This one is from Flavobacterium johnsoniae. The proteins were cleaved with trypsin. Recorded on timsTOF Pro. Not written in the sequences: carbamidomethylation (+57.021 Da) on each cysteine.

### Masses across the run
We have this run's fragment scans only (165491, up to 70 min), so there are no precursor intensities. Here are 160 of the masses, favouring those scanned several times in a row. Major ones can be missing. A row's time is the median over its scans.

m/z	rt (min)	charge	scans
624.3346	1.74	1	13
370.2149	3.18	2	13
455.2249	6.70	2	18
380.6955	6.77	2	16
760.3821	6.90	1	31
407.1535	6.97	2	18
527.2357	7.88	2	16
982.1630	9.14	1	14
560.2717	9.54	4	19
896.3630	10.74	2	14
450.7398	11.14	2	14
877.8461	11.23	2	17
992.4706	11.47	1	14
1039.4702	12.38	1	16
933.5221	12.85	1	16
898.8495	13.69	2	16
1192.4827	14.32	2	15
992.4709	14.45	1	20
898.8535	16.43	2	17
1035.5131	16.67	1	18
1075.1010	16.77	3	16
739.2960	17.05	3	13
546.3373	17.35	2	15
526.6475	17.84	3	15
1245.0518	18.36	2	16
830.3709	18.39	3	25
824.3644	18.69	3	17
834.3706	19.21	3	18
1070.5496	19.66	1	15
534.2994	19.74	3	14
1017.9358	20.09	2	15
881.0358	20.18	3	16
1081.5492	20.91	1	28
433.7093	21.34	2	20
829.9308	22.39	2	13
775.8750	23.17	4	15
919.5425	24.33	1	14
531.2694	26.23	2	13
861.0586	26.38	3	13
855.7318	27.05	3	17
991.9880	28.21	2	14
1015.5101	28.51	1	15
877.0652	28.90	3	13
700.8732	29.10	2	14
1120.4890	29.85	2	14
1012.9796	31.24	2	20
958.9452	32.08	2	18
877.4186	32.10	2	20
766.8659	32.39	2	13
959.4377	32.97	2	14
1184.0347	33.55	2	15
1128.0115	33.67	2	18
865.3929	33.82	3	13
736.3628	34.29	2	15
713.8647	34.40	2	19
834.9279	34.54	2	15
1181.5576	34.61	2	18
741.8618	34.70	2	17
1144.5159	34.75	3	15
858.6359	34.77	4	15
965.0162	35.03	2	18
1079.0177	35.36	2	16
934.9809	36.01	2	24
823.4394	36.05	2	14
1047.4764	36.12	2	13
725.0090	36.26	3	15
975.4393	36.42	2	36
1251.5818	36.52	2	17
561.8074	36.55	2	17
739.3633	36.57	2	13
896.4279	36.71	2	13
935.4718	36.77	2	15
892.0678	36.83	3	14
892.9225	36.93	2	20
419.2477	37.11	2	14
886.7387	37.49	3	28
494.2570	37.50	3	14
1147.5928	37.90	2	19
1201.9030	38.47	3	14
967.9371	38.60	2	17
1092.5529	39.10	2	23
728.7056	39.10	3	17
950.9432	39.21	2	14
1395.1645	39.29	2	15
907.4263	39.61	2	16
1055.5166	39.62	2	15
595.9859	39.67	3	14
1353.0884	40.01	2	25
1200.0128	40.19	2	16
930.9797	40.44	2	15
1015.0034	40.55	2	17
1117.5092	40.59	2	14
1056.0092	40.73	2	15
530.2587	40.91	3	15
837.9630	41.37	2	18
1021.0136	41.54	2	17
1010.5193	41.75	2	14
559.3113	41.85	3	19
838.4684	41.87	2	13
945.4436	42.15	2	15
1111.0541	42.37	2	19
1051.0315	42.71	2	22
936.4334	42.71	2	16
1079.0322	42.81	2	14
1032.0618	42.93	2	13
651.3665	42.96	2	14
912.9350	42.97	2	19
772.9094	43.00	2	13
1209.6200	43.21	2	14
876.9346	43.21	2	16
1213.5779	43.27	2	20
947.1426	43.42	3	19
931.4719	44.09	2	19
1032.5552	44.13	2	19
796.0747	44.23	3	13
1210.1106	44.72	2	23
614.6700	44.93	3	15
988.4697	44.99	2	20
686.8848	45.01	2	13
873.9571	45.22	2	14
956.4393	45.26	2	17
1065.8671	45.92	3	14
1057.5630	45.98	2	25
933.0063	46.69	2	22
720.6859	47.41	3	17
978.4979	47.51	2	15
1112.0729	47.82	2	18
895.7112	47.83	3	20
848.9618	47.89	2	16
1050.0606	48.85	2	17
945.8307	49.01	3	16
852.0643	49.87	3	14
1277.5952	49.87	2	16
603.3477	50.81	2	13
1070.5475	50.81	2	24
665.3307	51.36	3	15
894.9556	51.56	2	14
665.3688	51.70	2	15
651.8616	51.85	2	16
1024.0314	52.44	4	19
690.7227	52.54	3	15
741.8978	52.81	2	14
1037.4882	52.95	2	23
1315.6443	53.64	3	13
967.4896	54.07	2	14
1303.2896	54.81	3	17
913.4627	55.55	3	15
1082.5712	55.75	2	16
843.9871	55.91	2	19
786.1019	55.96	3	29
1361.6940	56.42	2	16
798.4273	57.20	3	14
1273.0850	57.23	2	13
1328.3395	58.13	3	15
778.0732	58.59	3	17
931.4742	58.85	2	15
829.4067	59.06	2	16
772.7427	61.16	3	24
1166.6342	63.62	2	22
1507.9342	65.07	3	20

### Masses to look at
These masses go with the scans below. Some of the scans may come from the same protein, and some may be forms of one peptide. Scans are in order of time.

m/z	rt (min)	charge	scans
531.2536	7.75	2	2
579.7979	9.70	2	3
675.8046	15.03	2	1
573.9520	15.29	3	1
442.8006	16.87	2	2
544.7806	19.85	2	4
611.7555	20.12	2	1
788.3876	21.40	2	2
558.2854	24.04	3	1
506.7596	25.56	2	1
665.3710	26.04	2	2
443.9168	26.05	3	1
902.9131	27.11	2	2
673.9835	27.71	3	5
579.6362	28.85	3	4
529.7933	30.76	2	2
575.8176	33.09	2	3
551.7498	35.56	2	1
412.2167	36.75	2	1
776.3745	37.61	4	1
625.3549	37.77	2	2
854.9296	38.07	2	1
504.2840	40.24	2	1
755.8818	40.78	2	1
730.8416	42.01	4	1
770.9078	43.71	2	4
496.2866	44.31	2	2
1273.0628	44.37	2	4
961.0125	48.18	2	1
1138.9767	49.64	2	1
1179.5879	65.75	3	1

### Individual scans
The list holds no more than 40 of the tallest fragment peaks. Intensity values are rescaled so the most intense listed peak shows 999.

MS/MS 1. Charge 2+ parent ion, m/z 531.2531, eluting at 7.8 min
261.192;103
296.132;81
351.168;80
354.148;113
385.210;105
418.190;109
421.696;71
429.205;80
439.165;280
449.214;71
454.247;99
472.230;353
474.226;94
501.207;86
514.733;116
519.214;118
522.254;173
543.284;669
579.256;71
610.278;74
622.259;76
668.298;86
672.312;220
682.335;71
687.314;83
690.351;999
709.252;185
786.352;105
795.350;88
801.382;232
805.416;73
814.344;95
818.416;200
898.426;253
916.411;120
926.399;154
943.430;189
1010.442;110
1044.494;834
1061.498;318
Top hit: ENQFASHTK (high)
Assigned peaks:
296.132 int. ASH
385.210 y3
501.207 b4-H2O
519.214 b4
522.254 precursor-H2O 2+
543.284 y5
690.351 y6
786.352 a7
801.382 y7-NH3
814.344 b7
818.416 y7
1061.498 precursor

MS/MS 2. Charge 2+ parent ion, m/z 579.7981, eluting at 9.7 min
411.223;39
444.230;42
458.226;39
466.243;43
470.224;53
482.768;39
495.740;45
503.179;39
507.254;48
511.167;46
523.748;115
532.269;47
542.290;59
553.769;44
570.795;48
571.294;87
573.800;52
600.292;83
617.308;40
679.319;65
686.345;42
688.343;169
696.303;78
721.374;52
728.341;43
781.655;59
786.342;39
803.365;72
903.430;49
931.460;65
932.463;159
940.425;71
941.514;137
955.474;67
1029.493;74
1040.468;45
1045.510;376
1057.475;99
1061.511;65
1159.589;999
Top hit: LNKDAHFEGK (high)
Assigned peaks:
466.243 y8 2+
542.290 b5
570.795 precursor-H2O 2+
571.294 precursor-NH3 2+
617.308 y5
688.343 y6
786.342 y7-NH3
803.365 y7
931.460 y8
955.474 b8
1045.510 y9

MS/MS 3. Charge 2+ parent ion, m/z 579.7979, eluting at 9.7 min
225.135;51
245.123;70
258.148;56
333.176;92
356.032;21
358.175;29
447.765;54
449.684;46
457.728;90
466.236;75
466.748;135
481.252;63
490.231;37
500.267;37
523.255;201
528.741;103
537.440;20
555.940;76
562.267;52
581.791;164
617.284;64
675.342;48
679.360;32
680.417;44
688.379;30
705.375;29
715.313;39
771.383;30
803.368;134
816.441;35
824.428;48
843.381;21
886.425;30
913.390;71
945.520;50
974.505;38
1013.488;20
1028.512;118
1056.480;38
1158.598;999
Top hit: LNKDAHFEGK (high)
Assigned peaks:
333.176 y3
457.728 y8-NH3 2+
466.236 y8 2+
523.255 y9 2+
679.360 b6
803.368 y7

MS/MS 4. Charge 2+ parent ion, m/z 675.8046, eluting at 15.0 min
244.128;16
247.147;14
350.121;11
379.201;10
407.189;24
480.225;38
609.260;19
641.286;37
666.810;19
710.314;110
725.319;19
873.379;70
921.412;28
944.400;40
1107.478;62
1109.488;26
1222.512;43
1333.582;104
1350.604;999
Top hit: KDYAYTESSMR (medium); else KDYAYTEASM[Oxidation]R (very low)
More than one sequence is compatible with the scan.
Assigned peaks (top candidate):
244.128 b2
379.201 a3
407.189 b3
480.225 y4
609.260 y5
641.286 b5
666.810 precursor-H2O 2+
710.314 y6
725.319 b6-NH3
873.379 y7
944.400 y8
1107.478 y9
1222.512 y10
1350.604 precursor

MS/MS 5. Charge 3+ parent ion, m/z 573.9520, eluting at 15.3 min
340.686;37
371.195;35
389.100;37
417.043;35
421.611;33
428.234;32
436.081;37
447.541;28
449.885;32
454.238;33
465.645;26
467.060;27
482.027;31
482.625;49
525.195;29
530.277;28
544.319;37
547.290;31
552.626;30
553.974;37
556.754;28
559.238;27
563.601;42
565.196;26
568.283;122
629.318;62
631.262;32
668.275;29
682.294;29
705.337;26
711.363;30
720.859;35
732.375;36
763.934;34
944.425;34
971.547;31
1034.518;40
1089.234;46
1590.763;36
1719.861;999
Top hit: KEGEDKVQEQIAM[Oxidation]AK (low)
Assigned peaks:
552.626 precursor-CH4SO 3+
559.238 b5
568.283 precursor-NH3 3+
1719.861 precursor

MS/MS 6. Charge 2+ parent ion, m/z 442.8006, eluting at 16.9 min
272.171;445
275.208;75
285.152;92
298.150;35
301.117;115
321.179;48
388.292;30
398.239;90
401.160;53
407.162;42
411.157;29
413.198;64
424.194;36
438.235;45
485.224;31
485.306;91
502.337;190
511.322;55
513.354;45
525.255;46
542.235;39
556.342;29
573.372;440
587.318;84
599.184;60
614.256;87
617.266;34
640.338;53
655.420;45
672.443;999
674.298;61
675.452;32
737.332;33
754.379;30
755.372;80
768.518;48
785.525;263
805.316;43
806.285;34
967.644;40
Top hit: VIVANLKK (high)
Assigned peaks:
275.208 y2
388.292 y3
398.239 int. IVAN
485.306 y4-NH3
502.337 y4
556.342 y5-NH3
573.372 y5
655.420 y6-NH3
672.443 y6
785.525 y7

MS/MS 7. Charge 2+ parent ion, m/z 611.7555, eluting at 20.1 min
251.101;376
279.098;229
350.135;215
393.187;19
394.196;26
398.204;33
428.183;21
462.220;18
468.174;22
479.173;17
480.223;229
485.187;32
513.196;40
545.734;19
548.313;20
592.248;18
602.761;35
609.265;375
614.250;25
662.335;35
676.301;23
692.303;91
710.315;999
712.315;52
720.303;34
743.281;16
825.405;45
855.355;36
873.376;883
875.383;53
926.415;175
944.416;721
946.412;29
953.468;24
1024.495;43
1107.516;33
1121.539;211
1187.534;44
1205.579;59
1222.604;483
Top hit: DYAYTESSMR (fairly high)
Assigned peaks:
251.101 a2
279.098 b2
350.135 b3
393.187 y3
428.183 y7-H2O 2+
462.220 y4-H2O
480.223 y4
513.196 b4
545.734 y9-NH3 2+
592.248 y5-NH3
602.761 precursor-H2O 2+
609.265 y5
614.250 b5
692.303 y6-H2O
710.315 y6
743.281 b6
855.355 y7-H2O
873.376 y7
926.415 y8-H2O
944.416 y8

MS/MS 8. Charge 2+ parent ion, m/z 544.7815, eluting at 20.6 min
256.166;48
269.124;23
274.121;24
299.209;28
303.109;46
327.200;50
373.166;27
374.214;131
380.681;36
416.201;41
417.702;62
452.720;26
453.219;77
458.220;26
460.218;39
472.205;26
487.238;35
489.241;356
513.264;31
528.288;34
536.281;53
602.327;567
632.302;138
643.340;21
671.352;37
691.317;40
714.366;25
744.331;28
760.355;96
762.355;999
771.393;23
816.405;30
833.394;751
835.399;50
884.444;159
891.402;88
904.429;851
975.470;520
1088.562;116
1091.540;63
Top hit: LAAACLDAQR (high)
Assigned peaks:
256.166 b3
274.121 int. CL
299.209 a4
327.200 b4
373.166 y6-NH3 2+
374.214 y3
452.720 y8 2+
487.238 b5
489.241 y4
602.327 y5
762.355 y6
833.394 y7
904.429 y8
975.470 y9

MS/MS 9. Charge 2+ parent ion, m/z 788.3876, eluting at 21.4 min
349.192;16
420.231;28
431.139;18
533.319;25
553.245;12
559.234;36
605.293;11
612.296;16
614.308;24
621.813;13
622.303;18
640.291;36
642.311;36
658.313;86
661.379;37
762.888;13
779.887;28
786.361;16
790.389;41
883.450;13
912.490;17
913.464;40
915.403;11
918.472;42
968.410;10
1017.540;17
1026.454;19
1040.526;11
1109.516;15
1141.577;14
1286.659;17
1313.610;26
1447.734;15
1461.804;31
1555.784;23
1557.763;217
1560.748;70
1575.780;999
Top hit: EGEDKVQEQIAMAK (high)
Assigned peaks:
349.192 y3
420.231 y4
431.139 b4
533.319 y5
559.234 b5
605.293 b11-H2O 2+
614.308 b11 2+
640.291 b6-H2O
658.313 b6
661.379 y6
779.887 precursor-NH3 2+
786.361 b7
915.403 b8
918.472 y8
1017.540 y9
1026.454 b9-NH3
1575.780 precursor

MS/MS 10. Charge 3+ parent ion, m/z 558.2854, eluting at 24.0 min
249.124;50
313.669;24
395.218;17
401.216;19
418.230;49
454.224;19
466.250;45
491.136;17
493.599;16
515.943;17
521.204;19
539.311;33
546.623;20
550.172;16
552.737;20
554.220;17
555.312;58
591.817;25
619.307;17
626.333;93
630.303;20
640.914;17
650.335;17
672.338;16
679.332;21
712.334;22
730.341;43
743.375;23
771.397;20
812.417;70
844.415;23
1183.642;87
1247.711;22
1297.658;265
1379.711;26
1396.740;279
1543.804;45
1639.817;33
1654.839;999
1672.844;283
Top hit: EFVDKELWAHKDR (high)
Assigned peaks:
249.124 a2
313.669 y5 2+
401.216 y3-NH3
466.250 y11 3+
591.817 y9 2+
619.307 b5
626.333 y5
730.341 b6-H2O
812.417 y6
844.415 b7-NH3
1297.658 y10
1379.711 y11-NH3
1396.740 y11
1543.804 y12
1672.844 precursor

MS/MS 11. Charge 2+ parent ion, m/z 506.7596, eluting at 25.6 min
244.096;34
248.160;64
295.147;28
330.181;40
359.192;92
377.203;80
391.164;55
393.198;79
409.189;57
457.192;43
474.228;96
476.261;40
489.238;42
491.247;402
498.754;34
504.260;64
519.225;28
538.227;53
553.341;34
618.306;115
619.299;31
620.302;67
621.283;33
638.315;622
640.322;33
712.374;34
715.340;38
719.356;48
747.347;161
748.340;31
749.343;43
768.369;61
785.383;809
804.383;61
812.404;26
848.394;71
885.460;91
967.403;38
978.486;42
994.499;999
Top hit: QVFFNETK (high)
Assigned peaks:
248.160 y2
295.147 int. FF
359.192 y3-H2O
377.203 y3
391.164 int. FNE
393.198 y6 2+
409.189 int. FFN
491.247 y4
504.260 b4-H2O
538.227 int. FFNE
618.306 b5-H2O
620.302 y5-H2O
621.283 y5-NH3
638.315 y5
747.347 b6-H2O
785.383 y6
848.394 b7-H2O

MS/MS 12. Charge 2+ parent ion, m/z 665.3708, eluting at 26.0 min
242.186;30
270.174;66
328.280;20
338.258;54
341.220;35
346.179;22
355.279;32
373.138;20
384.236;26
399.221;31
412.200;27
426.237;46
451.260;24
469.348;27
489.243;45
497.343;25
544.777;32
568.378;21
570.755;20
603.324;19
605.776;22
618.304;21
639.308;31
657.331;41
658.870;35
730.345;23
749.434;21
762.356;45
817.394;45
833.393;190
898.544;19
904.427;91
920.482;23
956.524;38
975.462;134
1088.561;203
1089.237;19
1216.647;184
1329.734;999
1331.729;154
Relative to scan 8, this peptide measures about 241.18 Da heavier. Recurring here: scan 8's y4, y6, y7, y8 and y9. Moved by the same mass: scan 8's b3 to 497.343 (b5 here), b4 to 568.378 (b6 here).
Top hit: IKLAAACLDAQR (high)
Assigned peaks:
242.186 b2
469.348 a5
489.243 y4
497.343 b5
544.777 y10 2+
568.378 b6
762.356 y6
833.393 y7
904.427 y8
956.524 b9
975.462 y9
1088.561 y10
1216.647 y11
1329.734 precursor

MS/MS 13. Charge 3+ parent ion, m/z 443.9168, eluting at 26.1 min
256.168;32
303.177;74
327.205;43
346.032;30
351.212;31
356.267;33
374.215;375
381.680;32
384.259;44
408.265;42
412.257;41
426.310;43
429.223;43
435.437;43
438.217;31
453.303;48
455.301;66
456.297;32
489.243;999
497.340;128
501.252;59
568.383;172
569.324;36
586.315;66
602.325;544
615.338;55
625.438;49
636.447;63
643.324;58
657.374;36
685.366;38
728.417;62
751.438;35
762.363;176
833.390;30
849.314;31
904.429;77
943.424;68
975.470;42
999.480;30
The same neutral mass as scan 12, in a different charge state and at about the same time. Recurring here: that scan's b5, b6, y4, y6, y7, y8 and y9.
Top hit: IKLAAACLDAQR (high)
Assigned peaks:
256.168 int. LAA
303.177 y2
327.205 int. LAAA
374.215 y3
381.680 y6 2+
384.259 int. KLAA
426.310 b4
489.243 y4
497.340 b5
568.383 b6
602.325 y5
728.417 b7
762.363 y6
833.390 y7
904.429 y8
975.470 y9

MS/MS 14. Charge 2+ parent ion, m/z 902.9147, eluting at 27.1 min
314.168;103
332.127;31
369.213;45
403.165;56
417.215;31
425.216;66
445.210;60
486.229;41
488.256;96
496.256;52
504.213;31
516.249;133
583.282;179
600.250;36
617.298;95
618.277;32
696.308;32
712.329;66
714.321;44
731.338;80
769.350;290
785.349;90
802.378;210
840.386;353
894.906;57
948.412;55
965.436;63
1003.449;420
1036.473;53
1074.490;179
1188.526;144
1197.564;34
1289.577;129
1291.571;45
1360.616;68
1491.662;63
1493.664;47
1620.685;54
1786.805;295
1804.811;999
Top hit: LAEMATNAYAGESASYR (high)
Assigned peaks:
314.168 b3
332.127 int. AEM
403.165 int. AEMA
417.215 a4
425.216 y3
445.210 b4
488.256 a5
496.256 y4
516.249 b5
583.282 y5
617.298 b6
712.329 y6
714.321 b7-NH3
731.338 b7
769.350 y7
785.349 b8-NH3
802.378 b8
840.386 y8
948.412 b9-NH3
965.436 b9
1003.449 y9
1036.473 b10
1074.490 y10
1188.526 y11
1289.577 y12
1291.571 b13-H2O
1360.616 y13
1491.662 y14
1620.685 y15
1804.811 precursor

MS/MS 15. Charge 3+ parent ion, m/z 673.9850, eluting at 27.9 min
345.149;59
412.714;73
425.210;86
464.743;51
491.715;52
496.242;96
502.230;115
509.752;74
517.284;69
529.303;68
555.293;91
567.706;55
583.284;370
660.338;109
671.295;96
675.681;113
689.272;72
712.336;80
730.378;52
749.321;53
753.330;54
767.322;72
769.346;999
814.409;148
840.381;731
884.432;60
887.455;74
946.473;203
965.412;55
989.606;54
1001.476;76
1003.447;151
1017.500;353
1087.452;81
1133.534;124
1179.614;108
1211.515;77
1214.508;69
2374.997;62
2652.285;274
Compared with scan 14, the neutral mass is about 215.12 Da heavier. Recurring here: scan 14's y3, y5, y6, y7, y8 and y9. Shifted by that mass: that scan's b4 to 660.338 (b6 here), b7 to 946.473 (b9 here), b8 to 1017.500 (b10 here).
Top hit: SKLAEMATNAYAGESASYR (high)
Assigned peaks:
425.210 y3
496.242 y4
502.230 y9 2+
529.303 b5
583.284 y5
660.338 b6
712.336 y6
769.346 y7
814.409 b8-H2O
840.381 y8
946.473 b9
1003.447 y9
1017.500 b10

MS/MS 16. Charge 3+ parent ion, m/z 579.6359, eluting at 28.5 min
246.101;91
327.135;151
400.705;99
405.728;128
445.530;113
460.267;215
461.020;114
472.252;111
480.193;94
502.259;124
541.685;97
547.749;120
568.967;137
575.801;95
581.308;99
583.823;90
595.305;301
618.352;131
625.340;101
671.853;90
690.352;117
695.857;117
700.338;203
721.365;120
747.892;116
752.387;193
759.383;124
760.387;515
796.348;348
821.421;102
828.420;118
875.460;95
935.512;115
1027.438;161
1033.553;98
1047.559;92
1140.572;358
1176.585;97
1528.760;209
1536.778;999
Top hit: SISFLKENQFASHTK (fairly high)
Assigned peaks:
400.705 y7-H2O 2+
472.252 y4
595.305 y10 2+
690.352 y6
760.387 y13-NH3 2+
1047.559 b9
1176.585 b10-H2O
1536.778 y13

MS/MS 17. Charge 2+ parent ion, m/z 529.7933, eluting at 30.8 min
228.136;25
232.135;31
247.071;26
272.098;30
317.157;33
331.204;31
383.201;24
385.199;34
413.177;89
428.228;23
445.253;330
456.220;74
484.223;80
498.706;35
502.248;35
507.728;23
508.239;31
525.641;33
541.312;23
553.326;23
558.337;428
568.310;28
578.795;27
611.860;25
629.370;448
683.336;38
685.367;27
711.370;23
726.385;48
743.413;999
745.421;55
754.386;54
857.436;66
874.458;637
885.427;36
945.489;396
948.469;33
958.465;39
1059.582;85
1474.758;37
Top hit: IAMNALNVGR (high)
Assigned peaks:
331.204 y3
428.228 y4-NH3
445.253 y4
484.223 b5-NH3
541.312 y5-NH3
558.337 y5
629.370 y6
726.385 y7-NH3
743.413 y7
857.436 y8-NH3
874.458 y8
945.489 y9

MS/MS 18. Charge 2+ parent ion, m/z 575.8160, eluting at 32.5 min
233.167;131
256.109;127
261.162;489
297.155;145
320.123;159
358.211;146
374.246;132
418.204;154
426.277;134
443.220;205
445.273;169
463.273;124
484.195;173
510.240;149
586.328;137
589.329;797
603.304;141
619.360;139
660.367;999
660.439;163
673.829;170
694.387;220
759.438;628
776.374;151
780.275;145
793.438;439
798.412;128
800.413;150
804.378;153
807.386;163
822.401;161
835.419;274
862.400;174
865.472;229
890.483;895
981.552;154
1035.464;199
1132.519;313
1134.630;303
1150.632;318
Top hit: FLMVAGSAVQK (high)
Assigned peaks:
233.167 a2
261.162 b2
374.246 y3
445.273 y4
589.329 y6
660.367 y7
759.438 y8
890.483 y9
1150.632 precursor

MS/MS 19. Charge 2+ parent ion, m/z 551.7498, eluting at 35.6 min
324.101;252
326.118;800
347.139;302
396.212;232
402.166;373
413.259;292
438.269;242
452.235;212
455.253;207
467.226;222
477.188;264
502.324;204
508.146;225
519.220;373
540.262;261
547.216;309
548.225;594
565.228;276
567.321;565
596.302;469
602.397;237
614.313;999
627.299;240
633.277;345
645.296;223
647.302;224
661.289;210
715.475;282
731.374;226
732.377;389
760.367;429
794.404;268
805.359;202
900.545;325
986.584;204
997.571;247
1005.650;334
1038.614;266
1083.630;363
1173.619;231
Top hit: LVAENSYCF (medium)
Assigned peaks:
326.118 y2
596.302 b6-H2O
614.313 b6

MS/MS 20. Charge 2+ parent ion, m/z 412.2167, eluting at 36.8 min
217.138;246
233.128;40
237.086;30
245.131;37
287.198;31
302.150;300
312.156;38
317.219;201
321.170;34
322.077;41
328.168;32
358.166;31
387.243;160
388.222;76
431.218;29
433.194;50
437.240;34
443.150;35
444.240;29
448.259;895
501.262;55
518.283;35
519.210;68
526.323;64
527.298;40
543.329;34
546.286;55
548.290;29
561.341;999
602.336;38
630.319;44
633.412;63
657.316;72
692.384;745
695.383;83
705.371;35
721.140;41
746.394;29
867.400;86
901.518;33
Top hit: MMLMGLK (fairly high)
Assigned peaks:
217.138 int. ML-CO
245.131 int. ML
317.219 y3
358.166 b3-H2O
433.194 int. MLMG
448.259 y4
561.341 y5
692.384 y6

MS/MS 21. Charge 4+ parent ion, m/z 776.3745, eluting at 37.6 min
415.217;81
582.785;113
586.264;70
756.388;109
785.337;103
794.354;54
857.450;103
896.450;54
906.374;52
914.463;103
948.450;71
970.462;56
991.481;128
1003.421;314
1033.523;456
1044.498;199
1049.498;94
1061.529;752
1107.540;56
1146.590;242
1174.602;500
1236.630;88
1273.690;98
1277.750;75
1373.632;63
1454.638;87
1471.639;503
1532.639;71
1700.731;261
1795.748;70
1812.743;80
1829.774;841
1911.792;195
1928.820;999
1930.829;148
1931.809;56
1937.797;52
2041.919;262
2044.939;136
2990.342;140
Top hit: IGDDKNITGFIVENDPSNGISMNEEEHK (fairly high)
Assigned peaks:
756.388 b7
785.337 y6
857.450 b8
896.450 b9-H2O
906.374 y16-H2O 2+
914.463 b9
1003.421 y8
1044.498 b10-NH3
1061.529 b10
1174.602 b11
1273.690 b12
1454.638 y13-NH3
1471.639 y13
1700.731 y15
1812.743 y16-NH3
1829.774 y16
1911.792 y17-NH3
1928.820 y17
2041.919 y18

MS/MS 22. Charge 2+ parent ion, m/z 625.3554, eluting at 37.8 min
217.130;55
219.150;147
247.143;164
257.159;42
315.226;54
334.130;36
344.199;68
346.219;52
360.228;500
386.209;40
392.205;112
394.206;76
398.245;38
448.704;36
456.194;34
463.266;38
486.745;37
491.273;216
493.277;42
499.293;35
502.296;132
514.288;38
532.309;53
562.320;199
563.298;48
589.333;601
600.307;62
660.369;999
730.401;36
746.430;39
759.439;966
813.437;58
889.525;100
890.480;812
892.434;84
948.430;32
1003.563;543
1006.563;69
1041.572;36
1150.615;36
Compared with scan 18, this peptide measures about 99.08 Da heavier. The peaks in common include that scan's y6, y7, y8 and y9.
Top hit: VFLMVAGSAVQK (high)
Assigned peaks:
219.150 a2
247.143 b2
257.159 y2-H2O
344.199 int. LMV
360.228 b3
491.273 b4
493.277 y10-H2O 2+
532.309 y5
589.333 y6
660.369 y7
759.439 y8
890.480 y9
1003.563 y10

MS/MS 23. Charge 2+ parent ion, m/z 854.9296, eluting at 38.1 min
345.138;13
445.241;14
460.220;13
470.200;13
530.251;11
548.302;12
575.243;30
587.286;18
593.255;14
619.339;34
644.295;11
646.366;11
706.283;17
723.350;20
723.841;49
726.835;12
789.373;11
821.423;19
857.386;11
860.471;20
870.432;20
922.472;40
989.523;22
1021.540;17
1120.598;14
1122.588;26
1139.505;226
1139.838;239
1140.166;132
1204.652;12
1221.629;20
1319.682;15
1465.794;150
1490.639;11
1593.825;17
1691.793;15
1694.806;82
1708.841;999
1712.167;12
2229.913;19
Top hit: NEPFVTVTTTNINMK (low); else DQPFVTVTTTNINMK (low)
More than one sequence is compatible with the scan.
Assigned peaks (top candidate):
587.286 b5
821.423 y7
870.432 b8-H2O
922.472 y8
1021.540 y9
1122.588 y10

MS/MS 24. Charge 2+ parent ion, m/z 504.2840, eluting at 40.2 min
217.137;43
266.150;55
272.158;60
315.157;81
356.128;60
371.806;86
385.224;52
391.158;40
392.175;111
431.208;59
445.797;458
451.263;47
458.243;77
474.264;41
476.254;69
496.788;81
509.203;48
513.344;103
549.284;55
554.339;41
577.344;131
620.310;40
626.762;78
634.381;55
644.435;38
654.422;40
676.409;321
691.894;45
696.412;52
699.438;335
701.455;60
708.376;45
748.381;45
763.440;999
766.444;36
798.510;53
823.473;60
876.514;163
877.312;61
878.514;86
Top hit: MLSVGM[Oxidation]LIK (high)
Assigned peaks:
217.137 a2
513.344 y5-CH4SO
577.344 y5
676.409 y6
699.438 y7-CH4SO
748.381 b7
763.440 y7
876.514 y8

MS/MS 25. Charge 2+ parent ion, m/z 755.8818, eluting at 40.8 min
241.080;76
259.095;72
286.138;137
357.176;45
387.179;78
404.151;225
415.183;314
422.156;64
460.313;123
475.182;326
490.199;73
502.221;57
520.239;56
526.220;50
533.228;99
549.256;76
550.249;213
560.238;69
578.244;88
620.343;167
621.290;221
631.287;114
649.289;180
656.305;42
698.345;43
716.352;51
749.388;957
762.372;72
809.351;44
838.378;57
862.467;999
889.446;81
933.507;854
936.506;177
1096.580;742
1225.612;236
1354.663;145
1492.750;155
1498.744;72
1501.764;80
Top hit: GVEEYAIECSILK (high)
Assigned peaks:
241.080 int. EE-H2O
259.095 int. EE
286.138 b3
415.183 b4
422.156 int. EEY
460.313 y4
490.199 int. IECS
550.249 a5
560.238 b5-H2O
578.244 b5
620.343 y5
621.290 a6
649.289 b6
749.388 y6
762.372 b7
862.467 y7
933.507 y8
1096.580 y9
1225.612 y10
1354.663 y11

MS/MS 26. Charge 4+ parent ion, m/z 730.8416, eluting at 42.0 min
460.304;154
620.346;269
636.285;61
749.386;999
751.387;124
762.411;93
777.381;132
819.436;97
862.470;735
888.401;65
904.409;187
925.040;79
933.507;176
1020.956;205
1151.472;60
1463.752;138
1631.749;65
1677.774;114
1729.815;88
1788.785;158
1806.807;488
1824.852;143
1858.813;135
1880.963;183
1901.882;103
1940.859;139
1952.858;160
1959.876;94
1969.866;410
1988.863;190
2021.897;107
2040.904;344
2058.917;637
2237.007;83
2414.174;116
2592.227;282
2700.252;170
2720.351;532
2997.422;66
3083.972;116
Relative to scan 25, the neutral mass is about 1409.59 Da heavier. Shared peaks include scan 25's y4, y5, y6, y7 and y8. Shifted by that mass: that scan's b6 to 2058.917 (b19 here).
Top hit: EAEGTSHQEAELKGVEEYAIECSILK (fairly high)
Assigned peaks:
460.304 y4
620.346 y5
749.386 y6
862.470 y7
904.409 b17-NH3 2+
933.507 y8
1020.956 b19-H2O 2+
1151.472 b11-H2O
1677.774 b16-H2O
1806.807 b17-H2O
1824.852 b17
1880.963 y16
1969.866 b18-H2O
2040.904 b19-H2O
2058.917 b19
2720.351 y24

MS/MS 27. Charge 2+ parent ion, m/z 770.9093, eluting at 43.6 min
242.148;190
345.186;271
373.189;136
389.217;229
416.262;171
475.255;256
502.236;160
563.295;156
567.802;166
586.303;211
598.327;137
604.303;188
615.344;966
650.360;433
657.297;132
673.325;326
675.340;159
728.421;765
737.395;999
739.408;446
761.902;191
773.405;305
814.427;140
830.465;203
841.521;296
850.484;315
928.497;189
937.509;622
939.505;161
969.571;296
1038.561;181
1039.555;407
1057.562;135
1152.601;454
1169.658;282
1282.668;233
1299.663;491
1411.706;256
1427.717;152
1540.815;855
Top hit: IQFNTSISSFGAIR (high)
Assigned peaks:
242.148 b2
389.217 b3
416.262 y4
567.802 y11-H2O 2+
586.303 b5-H2O
604.303 b5
650.360 y6
673.325 b6-H2O
737.395 y7
761.902 precursor-H2O 2+
850.484 y8
937.509 y9
1038.561 y10
1152.601 y11
1299.663 y12
1427.717 y13
1540.815 precursor

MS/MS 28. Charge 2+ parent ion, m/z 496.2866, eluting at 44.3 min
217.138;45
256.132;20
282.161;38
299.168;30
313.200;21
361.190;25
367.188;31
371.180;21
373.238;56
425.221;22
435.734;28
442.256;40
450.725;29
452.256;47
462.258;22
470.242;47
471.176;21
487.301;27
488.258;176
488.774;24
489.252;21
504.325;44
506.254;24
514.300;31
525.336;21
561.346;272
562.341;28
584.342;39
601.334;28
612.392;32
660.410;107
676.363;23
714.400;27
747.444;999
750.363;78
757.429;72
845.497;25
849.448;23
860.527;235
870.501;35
Relative to scan 24, this peptide measures about 15.99 Da lighter. Shifted by that mass: that scan's y5 to 561.346, y6 to 660.410, y7 to 747.444, y8 to 860.527.
Top hit: MLSVGMLIK (high)
Assigned peaks:
217.138 a2
470.242 b5-H2O
487.301 y4-NH3
488.258 b5
504.325 y4
561.346 y5
660.410 y6
747.444 y7
860.527 y8

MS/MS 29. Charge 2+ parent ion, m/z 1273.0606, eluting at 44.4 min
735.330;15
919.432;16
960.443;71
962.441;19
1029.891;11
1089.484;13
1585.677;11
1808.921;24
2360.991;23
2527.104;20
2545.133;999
Top hit: LASGEWFGAYCLTEPGAGSDANSGK (low)
Assigned peaks:
735.330 y8
919.432 b9
960.443 y11
1089.484 y12
1585.677 b14
2360.991 y23
2545.133 precursor

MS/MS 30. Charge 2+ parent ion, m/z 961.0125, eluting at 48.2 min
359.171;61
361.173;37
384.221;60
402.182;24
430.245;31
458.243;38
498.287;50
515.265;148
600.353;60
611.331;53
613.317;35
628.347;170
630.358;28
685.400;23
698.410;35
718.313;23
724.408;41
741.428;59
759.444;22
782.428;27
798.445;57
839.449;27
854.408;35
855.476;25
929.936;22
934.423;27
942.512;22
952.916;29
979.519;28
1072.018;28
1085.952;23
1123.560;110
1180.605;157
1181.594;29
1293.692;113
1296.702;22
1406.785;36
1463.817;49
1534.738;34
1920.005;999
Top hit: MINVGIIGGSGYTAGELIR (high)
Assigned peaks:
359.171 b3
384.221 int. INVG
430.245 a4
458.243 b4
515.265 b5
600.353 a6
611.331 b6-NH3
628.347 b6
724.408 b7-NH3
741.428 b7
759.444 y7
798.445 b8
855.476 b9
942.512 b10
979.519 y9
1123.560 y11
1180.605 y12
1293.692 y13
1406.785 y14

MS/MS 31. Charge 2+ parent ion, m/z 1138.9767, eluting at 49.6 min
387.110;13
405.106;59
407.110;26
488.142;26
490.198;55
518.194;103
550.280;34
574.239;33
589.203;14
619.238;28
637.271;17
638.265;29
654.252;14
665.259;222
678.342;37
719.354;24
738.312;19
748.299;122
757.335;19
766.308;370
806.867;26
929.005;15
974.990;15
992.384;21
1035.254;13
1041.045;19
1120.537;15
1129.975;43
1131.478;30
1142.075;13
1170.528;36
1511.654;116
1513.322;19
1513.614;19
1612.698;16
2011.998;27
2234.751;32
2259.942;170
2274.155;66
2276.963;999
Top hit: CEDIFTPEDFSEEQLMMR (fairly high)
Assigned peaks:
405.106 b3
490.198 a4
518.194 b4
550.280 y4
665.259 b5
678.342 y5
738.312 a6
748.299 b6-H2O
766.308 b6
1129.975 precursor-H2O 2+
1170.528 y9
1511.654 y12
1612.698 y13
2276.963 precursor

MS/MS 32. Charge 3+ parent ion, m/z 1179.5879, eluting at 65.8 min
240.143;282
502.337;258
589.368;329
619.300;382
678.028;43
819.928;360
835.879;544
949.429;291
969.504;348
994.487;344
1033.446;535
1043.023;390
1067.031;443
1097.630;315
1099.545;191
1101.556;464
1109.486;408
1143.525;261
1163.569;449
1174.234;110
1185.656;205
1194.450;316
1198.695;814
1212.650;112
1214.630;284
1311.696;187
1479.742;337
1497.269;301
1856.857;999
Top hit: YGPELDSHQQLLM[Oxidation]AAADILIEIYM[Oxidation]AESTILR (low)
Assigned peaks:
502.337 y4
589.368 y5
969.504 y17 2+
1099.545 y9
1212.650 y10
1856.857 b17

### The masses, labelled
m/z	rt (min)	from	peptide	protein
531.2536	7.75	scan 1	ENQFASHTK	argC
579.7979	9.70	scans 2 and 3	LNKDAHFEGK	argC
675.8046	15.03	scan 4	KDYAYTESSMR (uncertain)	Acyl-CoA dehydrogenase domain protein (A5FAM0), if the peptide is right
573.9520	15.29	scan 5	KEGEDKVQEQIAM[Oxidation]AK (uncertain)	Acyl-CoA dehydrogenase domain protein (A5FAM0), if the peptide is right
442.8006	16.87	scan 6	VIVANLKK	Acyl-CoA dehydrogenase domain protein (A5FAM0)
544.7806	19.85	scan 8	LAAACLDAQR	Acyl-CoA dehydrogenase domain protein (A5FAM0)
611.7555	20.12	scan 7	DYAYTESSMR	Acyl-CoA dehydrogenase domain protein (A5FAM0)
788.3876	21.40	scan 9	EGEDKVQEQIAMAK	Acyl-CoA dehydrogenase domain protein (A5FAM0)
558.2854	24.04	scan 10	EFVDKELWAHKDR	Acyl-CoA dehydrogenase domain protein (A5FAM0)
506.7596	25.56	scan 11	QVFFNETK	Acyl-CoA dehydrogenase domain protein (A5FAM0)
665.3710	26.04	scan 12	IKLAAACLDAQR	Acyl-CoA dehydrogenase domain protein (A5FAM0)
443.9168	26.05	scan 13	IKLAAACLDAQR	Acyl-CoA dehydrogenase domain protein (A5FAM0)
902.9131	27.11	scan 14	LAEMATNAYAGESASYR	Acyl-CoA dehydrogenase domain protein (A5FAM0)
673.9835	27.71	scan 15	SKLAEMATNAYAGESASYR	Acyl-CoA dehydrogenase domain protein (A5FAM0)
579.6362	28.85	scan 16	SISFLKENQFASHTK	argC
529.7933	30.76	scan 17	IAMNALNVGR	Acyl-CoA dehydrogenase domain protein (A5FAM0)
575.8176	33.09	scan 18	FLMVAGSAVQK	Acyl-CoA dehydrogenase domain protein (A5FAM0)
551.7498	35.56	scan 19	LVAENSYCF (uncertain)	Acyl-CoA dehydrogenase domain protein (A5FAM0), if the peptide is right
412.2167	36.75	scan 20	MMLMGLK	Acyl-CoA dehydrogenase domain protein (A5FAM0)
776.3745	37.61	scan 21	IGDDKNITGFIVENDPSNGISMNEEEHK	Acyl-CoA dehydrogenase domain protein (A5FAM0)
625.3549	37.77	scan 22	VFLMVAGSAVQK	Acyl-CoA dehydrogenase domain protein (A5FAM0)
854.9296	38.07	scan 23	NEPFVTVTTTNINMK (only a guess)	-
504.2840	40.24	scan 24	MLSVGM[Oxidation]LIK	Acyl-CoA dehydrogenase domain protein (A5FAM0)
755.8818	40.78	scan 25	GVEEYAIECSILK	Acyl-CoA dehydrogenase domain protein (A5FAM0)
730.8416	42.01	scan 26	EAEGTSHQEAELKGVEEYAIECSILK	Acyl-CoA dehydrogenase domain protein (A5FAM0)
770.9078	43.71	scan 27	IQFNTSISSFGAIR	Acyl-CoA dehydrogenase domain protein (A5FAM0)
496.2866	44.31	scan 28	MLSVGMLIK	Acyl-CoA dehydrogenase domain protein (A5FAM0)
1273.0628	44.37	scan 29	LASGEWFGAYCLTEPGAGSDANSGK (uncertain)	Acyl-CoA dehydrogenase domain protein (A5FAM0), if the peptide is right
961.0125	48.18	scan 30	MINVGIIGGSGYTAGELIR	argC
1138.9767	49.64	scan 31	CEDIFTPEDFSEEQLMMR	Acyl-CoA dehydrogenase domain protein (A5FAM0)
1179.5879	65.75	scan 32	YGPELDSHQQLLM[Oxidation]AAADILIEIYM[Oxidation]AESTILR (uncertain)	Acyl-CoA dehydrogenase domain protein (A5FAM0), if the peptide is right

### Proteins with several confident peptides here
- Scans 1, 2, 3, 16 and 30: 4 peptides of N-acetyl-gamma-glutamyl-phosphate reductase (argC, A5FEC6). These scans cover residues 1-19, 77-91 and 101-110 of its 325 residues.
- Scans 6, 7, 8, 9, 10, 11, 12, 13, 14, 15, 17, 18, 20, 21, 22, 24, 25, 26, 27, 28 and 31: 19 peptides of Acyl-CoA dehydrogenase domain protein (Fjoh_4756, A5FAM0). These scans cover residues 22-39, 44-56, 61-70, 201-228, 238-245, 261-282, 296-328, 341-366, 417-425, 465-484, 523-536 and 565-571 of its 601 residues. Scans 4, 5, 19, 29 and 32 may belong here too.